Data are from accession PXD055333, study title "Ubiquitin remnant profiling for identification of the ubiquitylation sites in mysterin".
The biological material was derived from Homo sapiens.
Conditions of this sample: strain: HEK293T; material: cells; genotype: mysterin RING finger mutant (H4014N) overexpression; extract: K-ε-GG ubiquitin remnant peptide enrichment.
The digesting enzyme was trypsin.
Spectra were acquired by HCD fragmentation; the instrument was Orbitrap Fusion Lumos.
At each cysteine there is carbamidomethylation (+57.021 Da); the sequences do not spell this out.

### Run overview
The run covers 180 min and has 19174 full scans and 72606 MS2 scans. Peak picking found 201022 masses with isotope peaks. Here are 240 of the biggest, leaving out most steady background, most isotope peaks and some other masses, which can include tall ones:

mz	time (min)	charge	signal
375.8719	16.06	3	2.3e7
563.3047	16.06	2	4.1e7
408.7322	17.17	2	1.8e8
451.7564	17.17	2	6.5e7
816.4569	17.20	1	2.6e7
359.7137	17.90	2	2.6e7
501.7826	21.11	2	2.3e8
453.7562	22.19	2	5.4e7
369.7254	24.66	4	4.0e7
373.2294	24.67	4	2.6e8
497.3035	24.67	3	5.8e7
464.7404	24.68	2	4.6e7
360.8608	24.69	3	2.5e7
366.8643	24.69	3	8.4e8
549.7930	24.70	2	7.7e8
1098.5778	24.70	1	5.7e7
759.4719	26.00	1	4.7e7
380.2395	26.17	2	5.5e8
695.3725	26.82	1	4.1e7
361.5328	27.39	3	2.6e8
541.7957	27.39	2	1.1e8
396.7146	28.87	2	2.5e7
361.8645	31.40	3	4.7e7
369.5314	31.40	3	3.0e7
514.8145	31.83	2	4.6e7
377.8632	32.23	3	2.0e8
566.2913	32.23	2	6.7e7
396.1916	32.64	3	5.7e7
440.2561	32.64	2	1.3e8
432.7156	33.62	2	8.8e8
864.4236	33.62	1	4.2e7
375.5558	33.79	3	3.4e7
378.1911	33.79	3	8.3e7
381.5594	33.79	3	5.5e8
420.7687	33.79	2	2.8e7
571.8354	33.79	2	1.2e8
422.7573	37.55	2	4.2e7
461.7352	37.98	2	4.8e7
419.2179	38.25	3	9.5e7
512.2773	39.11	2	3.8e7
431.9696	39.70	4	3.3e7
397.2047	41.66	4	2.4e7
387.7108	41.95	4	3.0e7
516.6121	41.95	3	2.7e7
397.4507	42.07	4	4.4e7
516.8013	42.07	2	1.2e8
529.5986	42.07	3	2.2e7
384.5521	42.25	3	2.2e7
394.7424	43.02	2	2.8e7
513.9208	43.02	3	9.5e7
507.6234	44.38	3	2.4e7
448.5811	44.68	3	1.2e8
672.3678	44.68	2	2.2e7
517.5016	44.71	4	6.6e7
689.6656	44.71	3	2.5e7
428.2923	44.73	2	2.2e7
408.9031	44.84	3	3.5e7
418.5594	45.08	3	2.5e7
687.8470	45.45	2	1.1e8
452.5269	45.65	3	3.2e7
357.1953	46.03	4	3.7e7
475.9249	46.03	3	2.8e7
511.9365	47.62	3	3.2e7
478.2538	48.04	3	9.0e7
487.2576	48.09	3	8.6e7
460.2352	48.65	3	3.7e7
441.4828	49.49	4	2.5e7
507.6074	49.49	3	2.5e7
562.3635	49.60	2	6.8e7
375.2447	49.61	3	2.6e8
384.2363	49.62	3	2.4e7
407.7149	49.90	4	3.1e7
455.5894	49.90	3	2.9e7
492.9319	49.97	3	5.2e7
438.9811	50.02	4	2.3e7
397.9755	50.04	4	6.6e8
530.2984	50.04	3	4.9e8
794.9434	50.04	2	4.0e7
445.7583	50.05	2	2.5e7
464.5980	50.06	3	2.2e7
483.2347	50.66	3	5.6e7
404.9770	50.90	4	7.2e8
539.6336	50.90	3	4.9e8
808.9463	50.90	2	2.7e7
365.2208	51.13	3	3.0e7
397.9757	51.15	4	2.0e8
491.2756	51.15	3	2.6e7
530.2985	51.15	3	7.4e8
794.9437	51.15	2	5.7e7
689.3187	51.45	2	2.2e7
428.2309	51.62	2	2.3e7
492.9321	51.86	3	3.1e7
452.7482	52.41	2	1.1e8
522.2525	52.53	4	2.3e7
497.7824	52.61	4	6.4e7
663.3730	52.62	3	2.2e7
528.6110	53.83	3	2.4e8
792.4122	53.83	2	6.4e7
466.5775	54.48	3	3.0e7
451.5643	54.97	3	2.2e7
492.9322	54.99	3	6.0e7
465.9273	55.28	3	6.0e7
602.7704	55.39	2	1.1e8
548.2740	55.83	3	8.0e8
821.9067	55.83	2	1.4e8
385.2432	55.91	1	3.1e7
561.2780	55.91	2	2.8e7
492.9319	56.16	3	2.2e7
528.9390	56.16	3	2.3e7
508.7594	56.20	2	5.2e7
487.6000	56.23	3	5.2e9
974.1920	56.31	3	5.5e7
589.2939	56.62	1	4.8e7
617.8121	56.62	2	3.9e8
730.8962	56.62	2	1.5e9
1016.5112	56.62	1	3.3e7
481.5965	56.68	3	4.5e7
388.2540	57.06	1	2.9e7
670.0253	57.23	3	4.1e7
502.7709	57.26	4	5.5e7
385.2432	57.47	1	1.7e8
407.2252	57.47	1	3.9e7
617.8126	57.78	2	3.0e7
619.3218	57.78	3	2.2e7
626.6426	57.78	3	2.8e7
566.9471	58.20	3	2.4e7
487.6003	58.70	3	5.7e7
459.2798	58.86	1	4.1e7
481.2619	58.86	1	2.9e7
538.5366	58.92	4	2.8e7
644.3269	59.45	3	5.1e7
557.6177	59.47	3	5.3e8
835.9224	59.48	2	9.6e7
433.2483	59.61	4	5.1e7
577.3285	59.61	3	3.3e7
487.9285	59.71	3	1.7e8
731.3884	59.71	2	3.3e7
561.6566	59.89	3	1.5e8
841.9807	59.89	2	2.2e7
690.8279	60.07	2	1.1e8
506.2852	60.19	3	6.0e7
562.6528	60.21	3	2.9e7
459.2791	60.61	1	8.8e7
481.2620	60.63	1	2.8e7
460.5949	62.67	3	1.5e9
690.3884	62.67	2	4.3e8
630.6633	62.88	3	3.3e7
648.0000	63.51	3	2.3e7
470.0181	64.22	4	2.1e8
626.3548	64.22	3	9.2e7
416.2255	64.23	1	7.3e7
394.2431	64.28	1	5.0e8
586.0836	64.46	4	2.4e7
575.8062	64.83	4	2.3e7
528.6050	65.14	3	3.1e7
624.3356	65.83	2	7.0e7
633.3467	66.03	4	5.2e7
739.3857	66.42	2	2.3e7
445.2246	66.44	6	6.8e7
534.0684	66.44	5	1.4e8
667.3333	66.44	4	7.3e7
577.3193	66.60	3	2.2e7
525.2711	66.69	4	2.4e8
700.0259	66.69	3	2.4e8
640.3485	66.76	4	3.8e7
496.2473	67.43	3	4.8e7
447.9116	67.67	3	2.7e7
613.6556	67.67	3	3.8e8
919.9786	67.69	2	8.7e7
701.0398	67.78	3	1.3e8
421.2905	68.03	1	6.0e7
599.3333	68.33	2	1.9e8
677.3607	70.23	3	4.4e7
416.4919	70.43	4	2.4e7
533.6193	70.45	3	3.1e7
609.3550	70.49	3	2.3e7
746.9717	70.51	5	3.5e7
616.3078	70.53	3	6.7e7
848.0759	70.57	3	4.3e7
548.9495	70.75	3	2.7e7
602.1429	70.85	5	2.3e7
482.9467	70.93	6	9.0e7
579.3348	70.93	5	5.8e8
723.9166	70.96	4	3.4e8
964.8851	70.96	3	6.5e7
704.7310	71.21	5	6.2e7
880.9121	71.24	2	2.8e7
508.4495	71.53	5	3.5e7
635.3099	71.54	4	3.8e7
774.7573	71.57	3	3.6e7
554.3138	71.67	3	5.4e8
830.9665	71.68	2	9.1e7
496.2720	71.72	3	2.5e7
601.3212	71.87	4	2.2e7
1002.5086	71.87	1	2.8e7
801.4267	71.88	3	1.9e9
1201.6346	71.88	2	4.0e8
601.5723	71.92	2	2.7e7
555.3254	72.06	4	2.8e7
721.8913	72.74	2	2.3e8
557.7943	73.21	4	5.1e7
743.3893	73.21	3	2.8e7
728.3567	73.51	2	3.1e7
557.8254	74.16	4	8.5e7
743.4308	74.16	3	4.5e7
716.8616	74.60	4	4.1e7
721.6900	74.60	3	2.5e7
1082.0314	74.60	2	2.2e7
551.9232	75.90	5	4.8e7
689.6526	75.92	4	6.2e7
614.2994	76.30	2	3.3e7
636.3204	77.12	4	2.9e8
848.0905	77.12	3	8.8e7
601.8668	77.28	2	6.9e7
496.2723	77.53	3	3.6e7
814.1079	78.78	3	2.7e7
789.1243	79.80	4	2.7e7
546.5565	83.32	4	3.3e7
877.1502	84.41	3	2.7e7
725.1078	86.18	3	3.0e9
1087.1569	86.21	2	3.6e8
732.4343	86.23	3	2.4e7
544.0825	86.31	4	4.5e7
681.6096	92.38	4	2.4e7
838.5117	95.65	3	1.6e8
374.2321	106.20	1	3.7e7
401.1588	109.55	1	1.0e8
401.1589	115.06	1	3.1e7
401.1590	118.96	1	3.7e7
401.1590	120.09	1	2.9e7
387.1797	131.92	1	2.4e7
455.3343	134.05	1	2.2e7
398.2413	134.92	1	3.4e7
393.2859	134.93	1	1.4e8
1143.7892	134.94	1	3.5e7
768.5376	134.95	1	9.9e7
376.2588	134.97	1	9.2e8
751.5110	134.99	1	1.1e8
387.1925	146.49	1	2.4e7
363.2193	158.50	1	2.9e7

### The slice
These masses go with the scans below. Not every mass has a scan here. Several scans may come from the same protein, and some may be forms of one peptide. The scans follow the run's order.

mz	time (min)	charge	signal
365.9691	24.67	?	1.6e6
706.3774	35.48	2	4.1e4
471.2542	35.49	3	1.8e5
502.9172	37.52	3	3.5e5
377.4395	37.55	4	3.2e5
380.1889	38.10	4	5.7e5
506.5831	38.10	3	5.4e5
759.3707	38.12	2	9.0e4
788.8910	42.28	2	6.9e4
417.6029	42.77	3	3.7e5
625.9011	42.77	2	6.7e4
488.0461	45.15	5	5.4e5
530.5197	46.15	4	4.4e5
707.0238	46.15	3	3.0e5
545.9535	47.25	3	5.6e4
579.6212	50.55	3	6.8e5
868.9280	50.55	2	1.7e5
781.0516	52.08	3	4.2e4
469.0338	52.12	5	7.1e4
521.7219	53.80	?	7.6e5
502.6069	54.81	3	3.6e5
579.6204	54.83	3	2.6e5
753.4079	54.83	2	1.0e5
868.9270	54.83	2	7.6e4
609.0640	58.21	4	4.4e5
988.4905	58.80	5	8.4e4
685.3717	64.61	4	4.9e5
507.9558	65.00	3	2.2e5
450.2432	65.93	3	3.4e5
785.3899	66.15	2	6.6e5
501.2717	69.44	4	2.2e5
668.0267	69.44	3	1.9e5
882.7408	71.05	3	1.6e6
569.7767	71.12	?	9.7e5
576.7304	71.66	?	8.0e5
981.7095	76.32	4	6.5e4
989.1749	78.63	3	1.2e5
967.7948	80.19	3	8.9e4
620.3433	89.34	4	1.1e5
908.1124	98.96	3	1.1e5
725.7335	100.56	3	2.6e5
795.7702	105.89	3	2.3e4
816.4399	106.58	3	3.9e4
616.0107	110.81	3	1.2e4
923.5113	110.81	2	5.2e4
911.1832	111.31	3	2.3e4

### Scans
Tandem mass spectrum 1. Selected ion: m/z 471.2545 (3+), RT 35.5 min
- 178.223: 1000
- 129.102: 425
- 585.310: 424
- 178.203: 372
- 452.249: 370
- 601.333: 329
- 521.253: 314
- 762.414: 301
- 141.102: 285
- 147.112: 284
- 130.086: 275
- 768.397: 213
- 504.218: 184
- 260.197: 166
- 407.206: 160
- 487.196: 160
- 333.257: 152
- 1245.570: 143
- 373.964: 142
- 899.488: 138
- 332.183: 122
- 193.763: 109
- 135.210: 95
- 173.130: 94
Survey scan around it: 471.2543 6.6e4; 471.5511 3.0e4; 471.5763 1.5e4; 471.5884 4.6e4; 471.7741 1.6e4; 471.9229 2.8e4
Peak labels:
  129.102 y1-H2O
  130.086 y1-NH3
  147.112 y1
  260.197 y2
  585.310 y11++
  762.414 y7
  899.488 y8
Best candidate: K[GG]AAQHGVCSVLK - 90%

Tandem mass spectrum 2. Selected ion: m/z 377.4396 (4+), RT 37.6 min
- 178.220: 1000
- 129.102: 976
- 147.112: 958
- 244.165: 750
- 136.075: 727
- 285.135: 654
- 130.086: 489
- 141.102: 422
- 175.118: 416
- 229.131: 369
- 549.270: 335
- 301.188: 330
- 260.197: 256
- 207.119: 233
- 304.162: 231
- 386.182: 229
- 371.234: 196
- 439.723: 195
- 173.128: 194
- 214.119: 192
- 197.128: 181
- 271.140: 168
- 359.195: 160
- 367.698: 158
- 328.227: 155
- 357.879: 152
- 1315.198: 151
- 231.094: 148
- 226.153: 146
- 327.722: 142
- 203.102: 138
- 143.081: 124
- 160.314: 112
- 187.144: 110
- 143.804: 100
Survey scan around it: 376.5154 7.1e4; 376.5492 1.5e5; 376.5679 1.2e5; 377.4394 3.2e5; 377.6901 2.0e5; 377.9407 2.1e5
Peak labels:
  129.102 y1-H2O
  130.086 y1-NH3
  147.112 y1
  260.197 y2
  285.135 b2
  386.182 b3
  439.723 y6++
  549.270 y4
Best candidate: FHTVSGSK[GG]CEIK - 99%

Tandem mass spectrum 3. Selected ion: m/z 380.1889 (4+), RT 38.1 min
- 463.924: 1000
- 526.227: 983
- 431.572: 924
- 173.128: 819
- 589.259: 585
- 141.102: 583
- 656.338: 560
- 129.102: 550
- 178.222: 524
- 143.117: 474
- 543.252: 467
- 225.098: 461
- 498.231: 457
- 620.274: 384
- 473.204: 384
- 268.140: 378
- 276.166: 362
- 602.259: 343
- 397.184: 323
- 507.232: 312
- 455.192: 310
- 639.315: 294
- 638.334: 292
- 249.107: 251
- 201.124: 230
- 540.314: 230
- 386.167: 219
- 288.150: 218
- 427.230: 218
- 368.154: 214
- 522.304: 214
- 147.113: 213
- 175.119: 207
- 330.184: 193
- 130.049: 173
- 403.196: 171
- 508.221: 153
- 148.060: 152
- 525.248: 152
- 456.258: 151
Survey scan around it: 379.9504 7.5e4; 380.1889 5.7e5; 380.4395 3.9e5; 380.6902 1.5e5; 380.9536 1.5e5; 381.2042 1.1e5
Peak labels:
  130.049 y1-H2O
  148.060 y1
  249.107 y2
  268.140 b2-NH3
  368.154 y3-H2O
  386.167 y3
  397.184 b3-NH3
  455.192 y4-H2O
  473.204 y4
  525.248 b4-H2O
  526.227 b4-NH3
  543.252 b4
  602.259 y5-H2O
  620.274 y5
  638.334 b5-H2O
  639.315 b5-NH3
  656.338 b5
Best candidate: QREEIK[GG]FSHTE - 99%

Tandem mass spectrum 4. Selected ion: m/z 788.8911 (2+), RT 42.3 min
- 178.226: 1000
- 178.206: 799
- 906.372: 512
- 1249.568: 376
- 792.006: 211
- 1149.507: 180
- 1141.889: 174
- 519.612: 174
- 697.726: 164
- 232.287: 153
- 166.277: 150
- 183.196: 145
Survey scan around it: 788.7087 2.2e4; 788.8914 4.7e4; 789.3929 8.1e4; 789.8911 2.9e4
Peak labels:
  906.372 y8
  1249.568 y10
Best candidate: TLITK[GG]GCQAEADR - 60%

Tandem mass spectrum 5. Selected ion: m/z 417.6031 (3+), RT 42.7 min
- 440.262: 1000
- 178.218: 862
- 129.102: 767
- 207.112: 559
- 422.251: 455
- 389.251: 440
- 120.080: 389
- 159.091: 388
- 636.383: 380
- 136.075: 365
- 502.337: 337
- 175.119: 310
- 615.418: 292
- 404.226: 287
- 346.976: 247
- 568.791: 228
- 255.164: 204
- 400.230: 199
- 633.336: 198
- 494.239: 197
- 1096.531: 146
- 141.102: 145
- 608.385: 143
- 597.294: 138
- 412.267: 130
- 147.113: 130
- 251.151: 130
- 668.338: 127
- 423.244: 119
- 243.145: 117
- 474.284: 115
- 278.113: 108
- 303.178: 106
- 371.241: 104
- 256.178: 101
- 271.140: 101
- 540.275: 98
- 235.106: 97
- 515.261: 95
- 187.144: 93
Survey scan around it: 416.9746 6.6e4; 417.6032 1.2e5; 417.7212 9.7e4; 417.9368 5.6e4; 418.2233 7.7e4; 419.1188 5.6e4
Peak labels:
  120.080 b2-NH3++
  129.102 y1-H2O
  147.113 y1
  256.178 b2
  371.241 y2-H2O
  389.251 y2
  412.267 a4
  422.251 b4-H2O
  440.262 b4
  502.337 y3
  608.385 a6
  615.418 y4
  636.383 b6
Best candidate: RVPSPVLIK[GG]K - 99%

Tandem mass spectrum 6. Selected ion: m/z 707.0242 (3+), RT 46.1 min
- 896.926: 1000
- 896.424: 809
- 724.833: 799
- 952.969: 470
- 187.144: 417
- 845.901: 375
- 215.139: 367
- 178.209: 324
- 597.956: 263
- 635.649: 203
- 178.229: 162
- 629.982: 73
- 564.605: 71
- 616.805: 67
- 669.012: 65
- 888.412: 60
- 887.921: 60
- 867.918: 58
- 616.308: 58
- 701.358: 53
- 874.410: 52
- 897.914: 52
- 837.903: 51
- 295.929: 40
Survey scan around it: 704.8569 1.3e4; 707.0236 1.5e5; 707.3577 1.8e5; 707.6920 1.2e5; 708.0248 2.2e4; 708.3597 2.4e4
Peak labels:
  187.144 a2
  215.139 b2
  597.956 y15+++
  616.308 y11++
  616.805 y11++ M+1
  635.649 y16+++
  724.833 y13++
  845.901 y14++
  896.424 y15++
  896.926 y15++ M+1
  952.969 y16++
Best candidate: TLITK[GG]GCQAEADRAEVSR - 90%

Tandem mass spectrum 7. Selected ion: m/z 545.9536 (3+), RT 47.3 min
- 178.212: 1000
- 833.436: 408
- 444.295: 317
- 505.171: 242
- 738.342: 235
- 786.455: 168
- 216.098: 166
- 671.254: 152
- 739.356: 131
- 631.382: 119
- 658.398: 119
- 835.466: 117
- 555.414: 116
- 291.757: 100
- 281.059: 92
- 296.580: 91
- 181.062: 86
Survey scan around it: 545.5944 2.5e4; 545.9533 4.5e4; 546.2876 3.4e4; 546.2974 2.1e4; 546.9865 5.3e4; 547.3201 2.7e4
Peak labels:
  216.098 b2
  444.295 y4
  835.466 y7
Best candidate: SQQSAGK[GG]EYVGIVR - 60%

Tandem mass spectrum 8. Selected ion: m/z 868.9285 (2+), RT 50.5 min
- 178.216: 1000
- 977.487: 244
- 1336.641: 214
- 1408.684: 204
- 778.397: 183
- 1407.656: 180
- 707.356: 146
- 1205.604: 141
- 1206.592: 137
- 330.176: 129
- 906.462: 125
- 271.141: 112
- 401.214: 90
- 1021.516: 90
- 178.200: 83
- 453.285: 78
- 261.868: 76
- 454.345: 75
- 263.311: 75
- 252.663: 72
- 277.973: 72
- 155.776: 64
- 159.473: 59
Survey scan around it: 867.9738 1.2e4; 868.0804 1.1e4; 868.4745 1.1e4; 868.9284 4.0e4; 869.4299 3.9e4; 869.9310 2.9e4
Peak labels:
  271.141 int(AQA)
  330.176 b2
  401.214 b3
  707.356 y7
  778.397 y8
  906.462 y9
  977.487 y10
  1205.604 y12
  1336.641 y13
Best candidate: SK[GG]AMDLAQAGSTVESK - 90%

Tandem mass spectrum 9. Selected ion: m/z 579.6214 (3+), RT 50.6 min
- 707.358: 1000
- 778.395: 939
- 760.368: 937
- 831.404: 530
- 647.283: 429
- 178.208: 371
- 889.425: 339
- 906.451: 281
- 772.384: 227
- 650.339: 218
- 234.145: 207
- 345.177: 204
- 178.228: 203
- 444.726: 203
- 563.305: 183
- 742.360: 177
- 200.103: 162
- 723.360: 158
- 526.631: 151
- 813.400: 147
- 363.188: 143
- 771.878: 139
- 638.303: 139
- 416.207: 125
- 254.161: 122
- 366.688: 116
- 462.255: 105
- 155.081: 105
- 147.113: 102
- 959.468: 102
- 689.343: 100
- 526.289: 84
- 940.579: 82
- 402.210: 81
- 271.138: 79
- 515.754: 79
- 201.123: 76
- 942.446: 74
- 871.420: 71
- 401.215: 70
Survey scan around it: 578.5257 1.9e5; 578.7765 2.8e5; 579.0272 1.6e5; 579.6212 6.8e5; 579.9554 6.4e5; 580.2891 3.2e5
The same neutral mass as scan 8, in a different charge state and at about the same time. Shared peaks include that scan's b3, y7, y8 and y9.
Peak labels:
  147.113 y1
  200.103 int(AQ)
  201.123 int(TV)
  234.145 y2
  271.138 int(AQA)
  345.177 y3-H2O
  363.188 y3
  401.215 b3
  416.207 b7++
  444.726 y9-H2O++
  462.255 y4
  515.754 b9++
  563.305 y5
  638.303 b12++
  647.283 b5
  650.339 y6
  689.343 y7-H2O
  707.358 y7
  742.360 b6-H2O
  760.368 b6
  778.395 y8
  813.400 b7-H2O
  831.404 b7
  889.425 y9-NH3
  906.451 y9
  959.468 b8
Best candidate: SK[GG]AMDLAQAGSTVESK - 99%

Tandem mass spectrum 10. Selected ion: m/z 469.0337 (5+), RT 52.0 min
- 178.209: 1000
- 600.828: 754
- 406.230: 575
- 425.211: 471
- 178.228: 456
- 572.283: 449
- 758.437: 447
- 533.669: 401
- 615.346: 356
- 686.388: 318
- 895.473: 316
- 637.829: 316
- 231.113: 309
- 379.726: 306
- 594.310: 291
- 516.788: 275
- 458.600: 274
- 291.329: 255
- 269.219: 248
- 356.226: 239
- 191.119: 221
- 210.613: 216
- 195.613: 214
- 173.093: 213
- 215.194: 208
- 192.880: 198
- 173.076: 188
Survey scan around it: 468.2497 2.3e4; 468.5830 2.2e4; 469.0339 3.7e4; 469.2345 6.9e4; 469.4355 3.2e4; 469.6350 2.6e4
Peak labels:
  379.726 y8++
  406.230 y4
  516.788 y10++
  600.828 y12++
  758.437 y8
  895.473 y16++
Best candidate: GSEFMFEK[GG]APAHHPAAISTAK - 90%

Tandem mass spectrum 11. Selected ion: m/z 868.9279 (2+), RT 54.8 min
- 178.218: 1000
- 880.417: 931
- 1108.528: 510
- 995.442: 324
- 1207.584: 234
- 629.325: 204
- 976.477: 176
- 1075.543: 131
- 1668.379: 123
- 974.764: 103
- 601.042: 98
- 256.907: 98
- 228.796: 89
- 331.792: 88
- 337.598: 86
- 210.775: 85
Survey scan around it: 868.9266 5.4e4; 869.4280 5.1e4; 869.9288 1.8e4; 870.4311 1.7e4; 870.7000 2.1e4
Peak labels:
  629.325 b5
  880.417 y8
  995.442 y9
  1108.528 y10
  1207.584 y11
Best candidate: ASEK[GG]VLDPASSDFTR - 90%

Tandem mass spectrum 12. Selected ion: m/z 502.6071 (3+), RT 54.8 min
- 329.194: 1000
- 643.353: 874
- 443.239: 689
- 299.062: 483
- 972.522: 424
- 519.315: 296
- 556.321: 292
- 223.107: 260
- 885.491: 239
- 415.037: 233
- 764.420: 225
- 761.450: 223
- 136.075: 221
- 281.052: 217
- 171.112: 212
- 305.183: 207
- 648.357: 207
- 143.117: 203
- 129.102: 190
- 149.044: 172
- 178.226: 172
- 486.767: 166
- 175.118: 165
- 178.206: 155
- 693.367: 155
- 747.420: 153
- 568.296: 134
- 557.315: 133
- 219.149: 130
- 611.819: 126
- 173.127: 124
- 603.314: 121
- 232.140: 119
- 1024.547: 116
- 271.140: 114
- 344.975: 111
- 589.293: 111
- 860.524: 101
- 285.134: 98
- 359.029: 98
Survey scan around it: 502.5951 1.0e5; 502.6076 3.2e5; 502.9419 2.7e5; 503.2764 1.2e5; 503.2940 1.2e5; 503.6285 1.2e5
Peak labels:
  136.075 immonium Y
  143.117 a2
  171.112 b2
  175.118 y1
  232.140 y2
  329.194 y3
  443.239 y4
  486.767 y8++
  556.321 y5
  568.296 y9++
  603.314 b6-H2O
  611.819 y10++
  643.353 y6
  885.491 y7
  972.522 y8
Best candidate: LGLSYSK[GG]SLNPGR - 99%

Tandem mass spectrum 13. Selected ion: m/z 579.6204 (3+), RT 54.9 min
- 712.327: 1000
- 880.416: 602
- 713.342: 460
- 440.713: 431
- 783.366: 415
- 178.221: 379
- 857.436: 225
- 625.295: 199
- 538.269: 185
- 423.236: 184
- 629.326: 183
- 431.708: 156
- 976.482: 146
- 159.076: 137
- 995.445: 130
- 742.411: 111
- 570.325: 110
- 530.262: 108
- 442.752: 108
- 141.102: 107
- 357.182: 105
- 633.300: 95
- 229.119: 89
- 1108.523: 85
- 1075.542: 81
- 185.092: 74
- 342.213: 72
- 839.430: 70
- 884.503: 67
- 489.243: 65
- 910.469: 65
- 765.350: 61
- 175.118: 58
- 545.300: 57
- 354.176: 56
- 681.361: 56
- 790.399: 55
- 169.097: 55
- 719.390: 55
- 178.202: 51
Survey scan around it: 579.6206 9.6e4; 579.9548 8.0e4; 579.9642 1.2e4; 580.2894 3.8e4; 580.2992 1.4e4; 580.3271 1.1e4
The same neutral mass as scan 11, in a different charge state and at about the same time. Recurring here: that scan's b5, y8, y9 and y10.
Peak labels:
  141.102 int(PA-CO)
  159.076 b2
  169.097 int(PA)
  175.118 y1
  229.119 int(LD)
  342.213 int(K[GG]V)
  423.236 y3
  431.708 y8-H2O++
  440.713 y8++
  530.262 b4
  538.269 y4
  570.325 int(K[GG]VLD)
  625.295 y5
  629.326 b5
  712.327 y6
  742.411 b6
  765.350 y7-H2O
  783.366 y7
  839.430 b7-H2O
  857.436 b7
  880.416 y8
  995.445 y9
  1108.523 y10
Best candidate: ASEK[GG]VLDPASSDFTR - 99%

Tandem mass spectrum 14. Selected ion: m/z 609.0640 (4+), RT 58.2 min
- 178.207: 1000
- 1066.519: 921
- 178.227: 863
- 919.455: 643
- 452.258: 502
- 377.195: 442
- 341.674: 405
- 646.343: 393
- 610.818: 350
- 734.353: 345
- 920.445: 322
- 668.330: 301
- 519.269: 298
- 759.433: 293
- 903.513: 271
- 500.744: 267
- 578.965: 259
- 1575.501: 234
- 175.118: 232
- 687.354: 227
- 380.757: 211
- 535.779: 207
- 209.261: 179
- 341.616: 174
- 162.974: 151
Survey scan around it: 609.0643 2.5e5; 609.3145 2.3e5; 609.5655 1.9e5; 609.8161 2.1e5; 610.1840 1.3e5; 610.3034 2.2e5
Peak labels:
  341.674 b7++
  377.195 b4
  646.343 y5
  759.433 y6
  919.455 y7
  1066.519 y8
Best candidate: APAHHPAAISTAK[GG]FCIQEIEK - 90%

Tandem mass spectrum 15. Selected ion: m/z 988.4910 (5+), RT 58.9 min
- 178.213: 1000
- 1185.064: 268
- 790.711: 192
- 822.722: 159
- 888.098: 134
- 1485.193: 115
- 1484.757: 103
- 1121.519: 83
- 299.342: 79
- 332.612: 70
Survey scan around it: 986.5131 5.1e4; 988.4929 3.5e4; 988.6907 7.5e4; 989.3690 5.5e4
Peak labels: none
Best candidate: unknown

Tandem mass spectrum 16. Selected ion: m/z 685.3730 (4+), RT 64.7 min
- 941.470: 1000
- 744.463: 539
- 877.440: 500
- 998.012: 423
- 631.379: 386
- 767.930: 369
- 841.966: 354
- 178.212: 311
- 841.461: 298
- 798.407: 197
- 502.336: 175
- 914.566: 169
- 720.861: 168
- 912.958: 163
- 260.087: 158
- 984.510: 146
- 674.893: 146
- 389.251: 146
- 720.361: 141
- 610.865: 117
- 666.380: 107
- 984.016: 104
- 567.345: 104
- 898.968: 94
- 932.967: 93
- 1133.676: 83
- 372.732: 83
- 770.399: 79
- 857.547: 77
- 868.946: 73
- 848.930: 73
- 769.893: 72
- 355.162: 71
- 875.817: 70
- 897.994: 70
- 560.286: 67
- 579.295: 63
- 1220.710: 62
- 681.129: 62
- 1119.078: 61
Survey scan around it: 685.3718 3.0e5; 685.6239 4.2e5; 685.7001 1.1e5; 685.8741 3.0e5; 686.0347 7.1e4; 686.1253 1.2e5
Peak labels:
  372.732 y5++
  389.251 y2
  502.336 y3
  631.379 y4
  720.361 b12++
  720.861 b12++ M+1
  744.463 y5
  769.893 b13++
  770.399 b13++ M+1
  798.407 b14++
  848.930 b15++
  857.547 y6
  877.440 b16++
  912.958 b17++
  914.566 y7
  941.470 b18++
  998.012 b19++
  1119.078 b21++
Best candidate: IVSRPEELREDDVGTGAGLLEIK[GG]K - 75% / IVSRPEELREDDVGTGAGLLEIKK[GG] - 10%
The doubt is over which residue is modified.

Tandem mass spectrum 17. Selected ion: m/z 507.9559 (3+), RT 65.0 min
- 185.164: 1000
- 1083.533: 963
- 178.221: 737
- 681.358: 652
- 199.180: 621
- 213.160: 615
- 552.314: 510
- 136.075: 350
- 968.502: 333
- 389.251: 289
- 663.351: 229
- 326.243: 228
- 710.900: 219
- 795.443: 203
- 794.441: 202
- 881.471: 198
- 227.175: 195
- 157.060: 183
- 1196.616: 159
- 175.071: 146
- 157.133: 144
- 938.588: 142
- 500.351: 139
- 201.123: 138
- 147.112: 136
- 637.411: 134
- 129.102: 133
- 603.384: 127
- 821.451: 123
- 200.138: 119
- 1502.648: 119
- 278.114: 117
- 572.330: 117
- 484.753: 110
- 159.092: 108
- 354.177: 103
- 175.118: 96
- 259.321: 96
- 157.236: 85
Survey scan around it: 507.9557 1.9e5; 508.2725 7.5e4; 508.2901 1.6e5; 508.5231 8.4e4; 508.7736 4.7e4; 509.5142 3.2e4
Peak labels:
  129.102 y1-H2O
  136.075 immonium Y
  147.112 y1
  157.060 int(SS-H2O)
  175.071 int(SS)
  185.164 a2
  199.180 int(LL-CO)
  201.123 int(SL)
  213.160 b2
  227.175 int(LL)
  326.243 b3
  389.251 y2
  484.753 y7++
  552.314 y3
  663.351 y4-H2O
  681.358 y4
  794.441 y5
  795.443 y5 M+1
  881.471 y6
  968.502 y7
  1083.533 y8
  1196.616 y9
Best candidate: IVLLDSSLEYK[GG]K - 99%

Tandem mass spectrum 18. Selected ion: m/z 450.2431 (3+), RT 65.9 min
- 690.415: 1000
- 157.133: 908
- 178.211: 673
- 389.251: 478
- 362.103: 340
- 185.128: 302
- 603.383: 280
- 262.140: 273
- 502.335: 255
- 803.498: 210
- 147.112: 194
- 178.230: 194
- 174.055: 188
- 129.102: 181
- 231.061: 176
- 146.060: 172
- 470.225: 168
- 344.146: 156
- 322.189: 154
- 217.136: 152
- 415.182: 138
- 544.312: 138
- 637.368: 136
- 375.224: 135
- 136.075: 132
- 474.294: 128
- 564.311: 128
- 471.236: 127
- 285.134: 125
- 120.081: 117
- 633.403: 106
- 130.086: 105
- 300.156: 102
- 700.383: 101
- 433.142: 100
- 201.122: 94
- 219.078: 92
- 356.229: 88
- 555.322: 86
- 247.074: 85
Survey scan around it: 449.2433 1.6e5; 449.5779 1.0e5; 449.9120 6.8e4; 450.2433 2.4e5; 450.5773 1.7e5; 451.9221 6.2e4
Peak labels:
  129.102 y1-H2O
  130.086 y1-NH3
  147.112 y1
  157.133 a2
  185.128 b2
  201.122 int(IS)
  219.078 int(DM-CO)
  231.061 int(DD)
  247.074 int(DM)
  300.156 b3
  344.146 int(LDD)
  356.229 int(LK[GG])
  362.103 int(DDM)
  389.251 y2
  415.182 b4
  502.335 y3
  544.312 int(STLK[GG])
  603.383 y4
  690.415 y5
  803.498 y6
Best candidate: ALDDMISTLK[GG]K - 99%

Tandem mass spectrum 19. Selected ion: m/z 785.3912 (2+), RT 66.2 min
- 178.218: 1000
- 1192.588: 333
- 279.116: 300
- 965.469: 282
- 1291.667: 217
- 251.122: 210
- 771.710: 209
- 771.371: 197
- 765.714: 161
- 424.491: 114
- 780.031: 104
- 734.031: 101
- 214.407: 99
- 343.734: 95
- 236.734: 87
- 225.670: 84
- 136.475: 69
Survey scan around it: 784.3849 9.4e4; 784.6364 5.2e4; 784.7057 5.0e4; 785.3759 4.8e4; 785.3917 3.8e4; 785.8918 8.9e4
Peak labels:
  251.122 a2
  279.116 b2
  965.469 y7
  1192.588 y10
  1291.667 y11
Best candidate: MFVGGLSWDTSK[GG]K - 80% / MFVGGLSWDTSKK[GG] - 10%
The doubt is over which residue is modified.

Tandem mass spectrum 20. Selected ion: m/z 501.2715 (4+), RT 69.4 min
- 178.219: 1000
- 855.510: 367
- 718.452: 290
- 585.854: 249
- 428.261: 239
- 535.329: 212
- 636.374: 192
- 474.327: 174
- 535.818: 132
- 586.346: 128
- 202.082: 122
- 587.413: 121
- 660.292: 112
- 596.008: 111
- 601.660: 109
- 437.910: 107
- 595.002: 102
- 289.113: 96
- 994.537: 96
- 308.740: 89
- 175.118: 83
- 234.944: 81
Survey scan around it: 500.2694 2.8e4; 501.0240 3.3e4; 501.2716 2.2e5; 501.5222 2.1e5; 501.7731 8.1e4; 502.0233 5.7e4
Peak labels:
  202.082 b3
  289.113 b4
  428.261 y7++
  474.327 y4
  535.329 y9++
  585.854 y10++
  587.413 y5
  636.374 y11++
  660.292 b6
  718.452 y6
  855.510 y7
Best candidate: SGGSK[GG]EATTTLHMLTLLK - 99%

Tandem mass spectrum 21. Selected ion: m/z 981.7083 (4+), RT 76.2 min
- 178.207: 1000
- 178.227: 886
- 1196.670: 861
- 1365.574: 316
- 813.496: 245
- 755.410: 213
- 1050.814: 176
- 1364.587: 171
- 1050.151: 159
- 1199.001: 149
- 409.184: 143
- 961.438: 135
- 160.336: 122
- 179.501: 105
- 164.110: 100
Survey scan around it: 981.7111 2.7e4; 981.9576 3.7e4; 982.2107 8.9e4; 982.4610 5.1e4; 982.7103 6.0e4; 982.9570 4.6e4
Peak labels:
  409.184 b4
  755.410 y15++
  813.496 y8
  1196.670 y12
  1199.001 b20-H2O++
  1364.587 b23++
Best candidate: AAHEALGQFCCALHK[GG]ACQSCPSEPNTAALQAALAR - 60%

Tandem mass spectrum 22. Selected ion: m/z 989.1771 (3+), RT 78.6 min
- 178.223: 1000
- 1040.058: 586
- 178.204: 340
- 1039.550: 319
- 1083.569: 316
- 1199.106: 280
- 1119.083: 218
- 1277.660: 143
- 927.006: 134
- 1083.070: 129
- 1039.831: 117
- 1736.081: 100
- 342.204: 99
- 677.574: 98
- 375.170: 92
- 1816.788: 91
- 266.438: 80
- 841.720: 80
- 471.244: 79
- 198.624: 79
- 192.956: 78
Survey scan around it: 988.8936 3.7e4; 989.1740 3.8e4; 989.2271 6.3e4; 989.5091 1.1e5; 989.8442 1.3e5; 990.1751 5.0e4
Peak labels:
  342.204 b3
  471.244 b4
  927.006 y16++
  1039.550 y18++
  1040.058 y18++ M+1
  1083.070 y19++
  1083.569 y8
Best candidate: VLEEVCASPQGPGALFVQSHLEDLK[GG]K - 55%

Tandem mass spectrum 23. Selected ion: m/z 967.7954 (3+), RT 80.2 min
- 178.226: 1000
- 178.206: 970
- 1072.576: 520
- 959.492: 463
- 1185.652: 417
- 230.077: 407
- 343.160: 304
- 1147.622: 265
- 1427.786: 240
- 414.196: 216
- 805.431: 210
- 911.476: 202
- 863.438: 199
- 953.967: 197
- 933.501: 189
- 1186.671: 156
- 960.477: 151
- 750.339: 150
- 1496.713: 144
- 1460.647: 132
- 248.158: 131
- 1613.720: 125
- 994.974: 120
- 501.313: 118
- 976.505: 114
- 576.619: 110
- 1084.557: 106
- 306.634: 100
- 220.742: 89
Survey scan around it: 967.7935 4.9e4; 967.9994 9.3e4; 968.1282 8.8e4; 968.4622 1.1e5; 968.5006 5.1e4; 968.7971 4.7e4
Peak labels:
  230.077 b2
  248.158 y2
  343.160 b3
  414.196 b4
  805.431 y6
  933.501 y7
  1147.622 y9
Best candidate: DNLAQQSFNMEQANYTIQSLK[GG]DTK - 85%

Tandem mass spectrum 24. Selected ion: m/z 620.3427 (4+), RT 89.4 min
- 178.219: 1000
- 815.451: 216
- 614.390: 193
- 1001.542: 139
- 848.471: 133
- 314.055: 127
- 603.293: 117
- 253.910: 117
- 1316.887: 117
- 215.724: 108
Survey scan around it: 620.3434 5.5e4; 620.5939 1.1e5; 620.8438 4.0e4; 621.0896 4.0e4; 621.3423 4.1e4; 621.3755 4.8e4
Peak labels:
  614.390 y6
  815.451 y8
  1001.542 y9
Best candidate: FPLSHLDALK[GG]QIWNSPAISVK - 60%

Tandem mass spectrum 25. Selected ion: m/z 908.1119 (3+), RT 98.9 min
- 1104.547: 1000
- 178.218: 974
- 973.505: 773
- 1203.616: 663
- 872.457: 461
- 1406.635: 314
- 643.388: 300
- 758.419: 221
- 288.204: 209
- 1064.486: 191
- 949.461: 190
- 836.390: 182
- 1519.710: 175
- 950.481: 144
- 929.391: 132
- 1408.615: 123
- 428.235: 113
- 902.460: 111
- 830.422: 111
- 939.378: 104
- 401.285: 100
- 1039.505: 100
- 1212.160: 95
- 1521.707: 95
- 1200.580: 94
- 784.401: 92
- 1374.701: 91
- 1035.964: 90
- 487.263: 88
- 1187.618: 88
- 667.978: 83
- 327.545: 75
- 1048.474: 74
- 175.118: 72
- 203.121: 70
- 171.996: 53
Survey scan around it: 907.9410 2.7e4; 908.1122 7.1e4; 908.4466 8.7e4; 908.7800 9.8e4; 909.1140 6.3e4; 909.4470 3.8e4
Peak labels:
  175.118 y1
  288.204 y2
  401.285 y3
  487.263 y9++
  643.388 y6
  758.419 y7
  836.390 b6
  872.457 y8
  949.461 b7
  973.505 y9
  1064.486 b8
  1104.547 y10
  1203.616 y11
  1406.635 b12
  1519.710 b13
Best candidate: SMMK[GG]MLLDPMGGIVMTNDGNAILR - 99%

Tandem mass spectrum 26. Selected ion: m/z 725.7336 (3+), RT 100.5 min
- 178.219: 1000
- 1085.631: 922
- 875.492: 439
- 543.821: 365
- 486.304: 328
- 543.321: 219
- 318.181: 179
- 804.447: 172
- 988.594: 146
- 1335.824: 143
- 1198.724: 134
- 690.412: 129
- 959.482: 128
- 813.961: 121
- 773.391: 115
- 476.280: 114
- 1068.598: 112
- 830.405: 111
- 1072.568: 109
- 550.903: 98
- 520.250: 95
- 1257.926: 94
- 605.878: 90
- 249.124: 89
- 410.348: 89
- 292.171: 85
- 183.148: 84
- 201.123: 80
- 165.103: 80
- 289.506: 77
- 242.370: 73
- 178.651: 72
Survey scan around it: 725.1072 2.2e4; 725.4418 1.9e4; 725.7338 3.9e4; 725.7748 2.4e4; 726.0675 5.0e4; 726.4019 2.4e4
Peak labels:
  249.124 int(FT)
  318.181 b3
  476.280 y3
  543.321 y9++
  690.412 y5
  804.447 y6
  830.405 b7
  875.492 y7
  959.482 b8-H2O
  988.594 y8
  1068.598 y9-NH3
  1072.568 b9-H2O
  1085.631 y9
  1198.724 y10
Best candidate: LGFFTTYFLPLANTLK[GG]SK - 95%

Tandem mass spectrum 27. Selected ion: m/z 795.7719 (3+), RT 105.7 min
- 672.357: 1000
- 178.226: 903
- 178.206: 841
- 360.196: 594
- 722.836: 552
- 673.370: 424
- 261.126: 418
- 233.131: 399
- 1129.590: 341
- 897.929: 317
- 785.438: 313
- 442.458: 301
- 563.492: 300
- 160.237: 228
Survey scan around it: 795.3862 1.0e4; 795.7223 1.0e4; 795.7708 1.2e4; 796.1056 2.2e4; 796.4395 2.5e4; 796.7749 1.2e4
Peak labels:
  233.131 a2
  261.126 b2
  360.196 b3
  672.357 y6
  785.438 y7
Best candidate: M[Oxidation]LVPK[GG]LIMAMQTLIPIDEAK - 60%

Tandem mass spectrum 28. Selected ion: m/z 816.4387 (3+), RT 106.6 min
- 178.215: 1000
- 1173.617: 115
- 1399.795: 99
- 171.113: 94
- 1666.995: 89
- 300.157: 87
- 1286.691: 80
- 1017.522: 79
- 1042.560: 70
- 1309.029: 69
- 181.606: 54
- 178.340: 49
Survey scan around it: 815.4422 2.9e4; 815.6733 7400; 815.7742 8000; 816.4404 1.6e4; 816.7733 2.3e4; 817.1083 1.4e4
Peak labels:
  171.113 b2
  300.157 b3
  1173.617 y9
  1286.691 y10
  1399.795 y11
Best candidate: AVEIEELTYIIK[GG]QDINSLNK - 85%

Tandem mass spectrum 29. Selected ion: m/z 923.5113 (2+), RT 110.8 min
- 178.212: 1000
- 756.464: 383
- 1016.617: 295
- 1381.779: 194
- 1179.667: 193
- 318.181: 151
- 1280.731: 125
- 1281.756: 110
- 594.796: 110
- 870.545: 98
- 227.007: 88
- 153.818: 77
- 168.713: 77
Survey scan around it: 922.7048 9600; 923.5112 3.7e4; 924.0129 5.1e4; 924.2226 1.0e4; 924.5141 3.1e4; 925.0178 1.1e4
Peak labels:
  318.181 b3
  756.464 y7
  1016.617 y9
  1280.731 y11
  1381.779 y12
Best candidate: LGFFTTYFLPLANTLK - 90%

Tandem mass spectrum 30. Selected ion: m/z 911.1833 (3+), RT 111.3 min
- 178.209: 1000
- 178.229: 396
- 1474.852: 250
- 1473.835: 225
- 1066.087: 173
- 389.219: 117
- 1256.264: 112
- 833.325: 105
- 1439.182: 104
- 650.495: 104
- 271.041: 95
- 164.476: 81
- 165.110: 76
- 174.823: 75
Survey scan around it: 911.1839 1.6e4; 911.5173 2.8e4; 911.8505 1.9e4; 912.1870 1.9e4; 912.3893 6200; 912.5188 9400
Peak labels:
  389.219 b3
  1066.087 y20++
  1473.835 y14
Best candidate: QLFLVPTATTWPGVAHVLLIWSPGK - 60%

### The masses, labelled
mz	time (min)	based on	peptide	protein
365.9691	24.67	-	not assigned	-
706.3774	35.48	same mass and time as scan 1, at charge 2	K[GG]AAQHGVCSVLK	RRP12
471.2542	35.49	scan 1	K[GG]AAQHGVCSVLK	RRP12
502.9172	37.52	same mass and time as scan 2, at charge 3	FHTVSGSK[GG]CEIK	HNRNPAB
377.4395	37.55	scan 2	FHTVSGSK[GG]CEIK	HNRNPAB
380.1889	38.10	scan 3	QREEIK[GG]FSHTE	MFSD1
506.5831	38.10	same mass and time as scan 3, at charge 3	QREEIK[GG]FSHTE	MFSD1
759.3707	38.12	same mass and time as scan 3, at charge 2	QREEIK[GG]FSHTE	MFSD1
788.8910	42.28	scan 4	TLITK[GG]GCQAEADR (uncertain)	RRP12, if the peptide is right
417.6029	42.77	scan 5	RVPSPVLIK[GG]K	RRP12
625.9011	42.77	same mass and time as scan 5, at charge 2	RVPSPVLIK[GG]K	RRP12
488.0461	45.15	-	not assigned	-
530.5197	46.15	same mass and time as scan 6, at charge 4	TLITK[GG]GCQAEADRAEVSR	RRP12
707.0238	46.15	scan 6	TLITK[GG]GCQAEADRAEVSR	RRP12
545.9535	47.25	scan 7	SQQSAGK[GG]EYVGIVR (uncertain)	DKC1, if the peptide is right
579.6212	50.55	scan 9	SK[GG]AMDLAQAGSTVESK	RRP12
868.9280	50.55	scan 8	SK[GG]AMDLAQAGSTVESK	RRP12
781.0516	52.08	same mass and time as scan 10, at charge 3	GSEFMFEK[GG]APAHHPAAISTAK	RRP12
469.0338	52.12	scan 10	GSEFMFEK[GG]APAHHPAAISTAK	RRP12
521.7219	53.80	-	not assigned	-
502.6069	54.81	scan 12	LGLSYSK[GG]SLNPGR	HPS6
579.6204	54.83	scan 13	ASEK[GG]VLDPASSDFTR	RRP12
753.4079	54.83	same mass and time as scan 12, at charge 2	LGLSYSK[GG]SLNPGR	HPS6
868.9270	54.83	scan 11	ASEK[GG]VLDPASSDFTR	RRP12
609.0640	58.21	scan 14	APAHHPAAISTAK[GG]FCIQEIEK	RRP12
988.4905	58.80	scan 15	not assigned	-
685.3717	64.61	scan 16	IVSRPEELREDDVGTGAGLLEIK[GG]K (site uncertain)	CCT3
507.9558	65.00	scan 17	IVLLDSSLEYK[GG]K	CCT3
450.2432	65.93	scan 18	ALDDMISTLK[GG]K	CCT3
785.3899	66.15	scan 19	MFVGGLSWDTSK[GG]K (site uncertain)	HNRNPAB
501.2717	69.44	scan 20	SGGSK[GG]EATTTLHMLTLLK	RRP12
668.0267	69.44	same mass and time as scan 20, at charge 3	SGGSK[GG]EATTTLHMLTLLK	RRP12
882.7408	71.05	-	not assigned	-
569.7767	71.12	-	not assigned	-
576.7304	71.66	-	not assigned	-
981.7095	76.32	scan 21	AAHEALGQFCCALHK[GG]ACQSCPSEPNTAALQAALAR (uncertain)	IPO4, if the peptide is right
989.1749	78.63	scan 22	VLEEVCASPQGPGALFVQSHLEDLK[GG]K (uncertain)	RRP12, if the peptide is right
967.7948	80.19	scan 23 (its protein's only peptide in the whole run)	DNLAQQSFNMEQANYTIQSLK[GG]DTK	CHMP5 (rests on one peptide)
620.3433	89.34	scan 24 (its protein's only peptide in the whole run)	FPLSHLDALK[GG]QIWNSPAISVK (uncertain)	RIOX2, if the peptide is right (rests on one peptide)
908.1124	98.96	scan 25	SMMK[GG]MLLDPMGGIVMTNDGNAILR	CCT3
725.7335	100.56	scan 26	LGFFTTYFLPLANTLK[GG]SK	RRP12
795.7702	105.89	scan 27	M[Oxidation]LVPK[GG]LIMAMQTLIPIDEAK (uncertain)	IPO4, if the peptide is right
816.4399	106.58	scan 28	AVEIEELTYIIK[GG]QDINSLNK	STX5
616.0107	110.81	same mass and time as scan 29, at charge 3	LGFFTTYFLPLANTLK	RRP12
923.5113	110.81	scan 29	LGFFTTYFLPLANTLK	RRP12
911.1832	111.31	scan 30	QLFLVPTATTWPGVAHVLLIWSPGK (uncertain)	HPS6, if the peptide is right

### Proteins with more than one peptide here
- Scans 1, 5, 6, 8, 9, 10, 11, 13, 14, 20, 26 and 29: 10 peptides of RRP12-like protein (RRP12, Q5JTH9). These scans cover residues 177-186, 254-312, 582-613, 667-684 and 736-750 of its 1297 residues. Scans 4 and 22 may belong here too.
- Scans 2 and 19: 2 peptides of Heterogeneous nuclear ribonucleoprotein A/B (HNRNPAB, Q99729). These scans cover residues 71-83 and 216-227 of its 332 residues.
- Scans 16, 17, 18 and 25: 4 peptides of T-complex protein 1 subunit gamma (CCT3, P49368). These scans cover residues 45-68, 129-139, 238-249 and 331-354 of its 545 residues.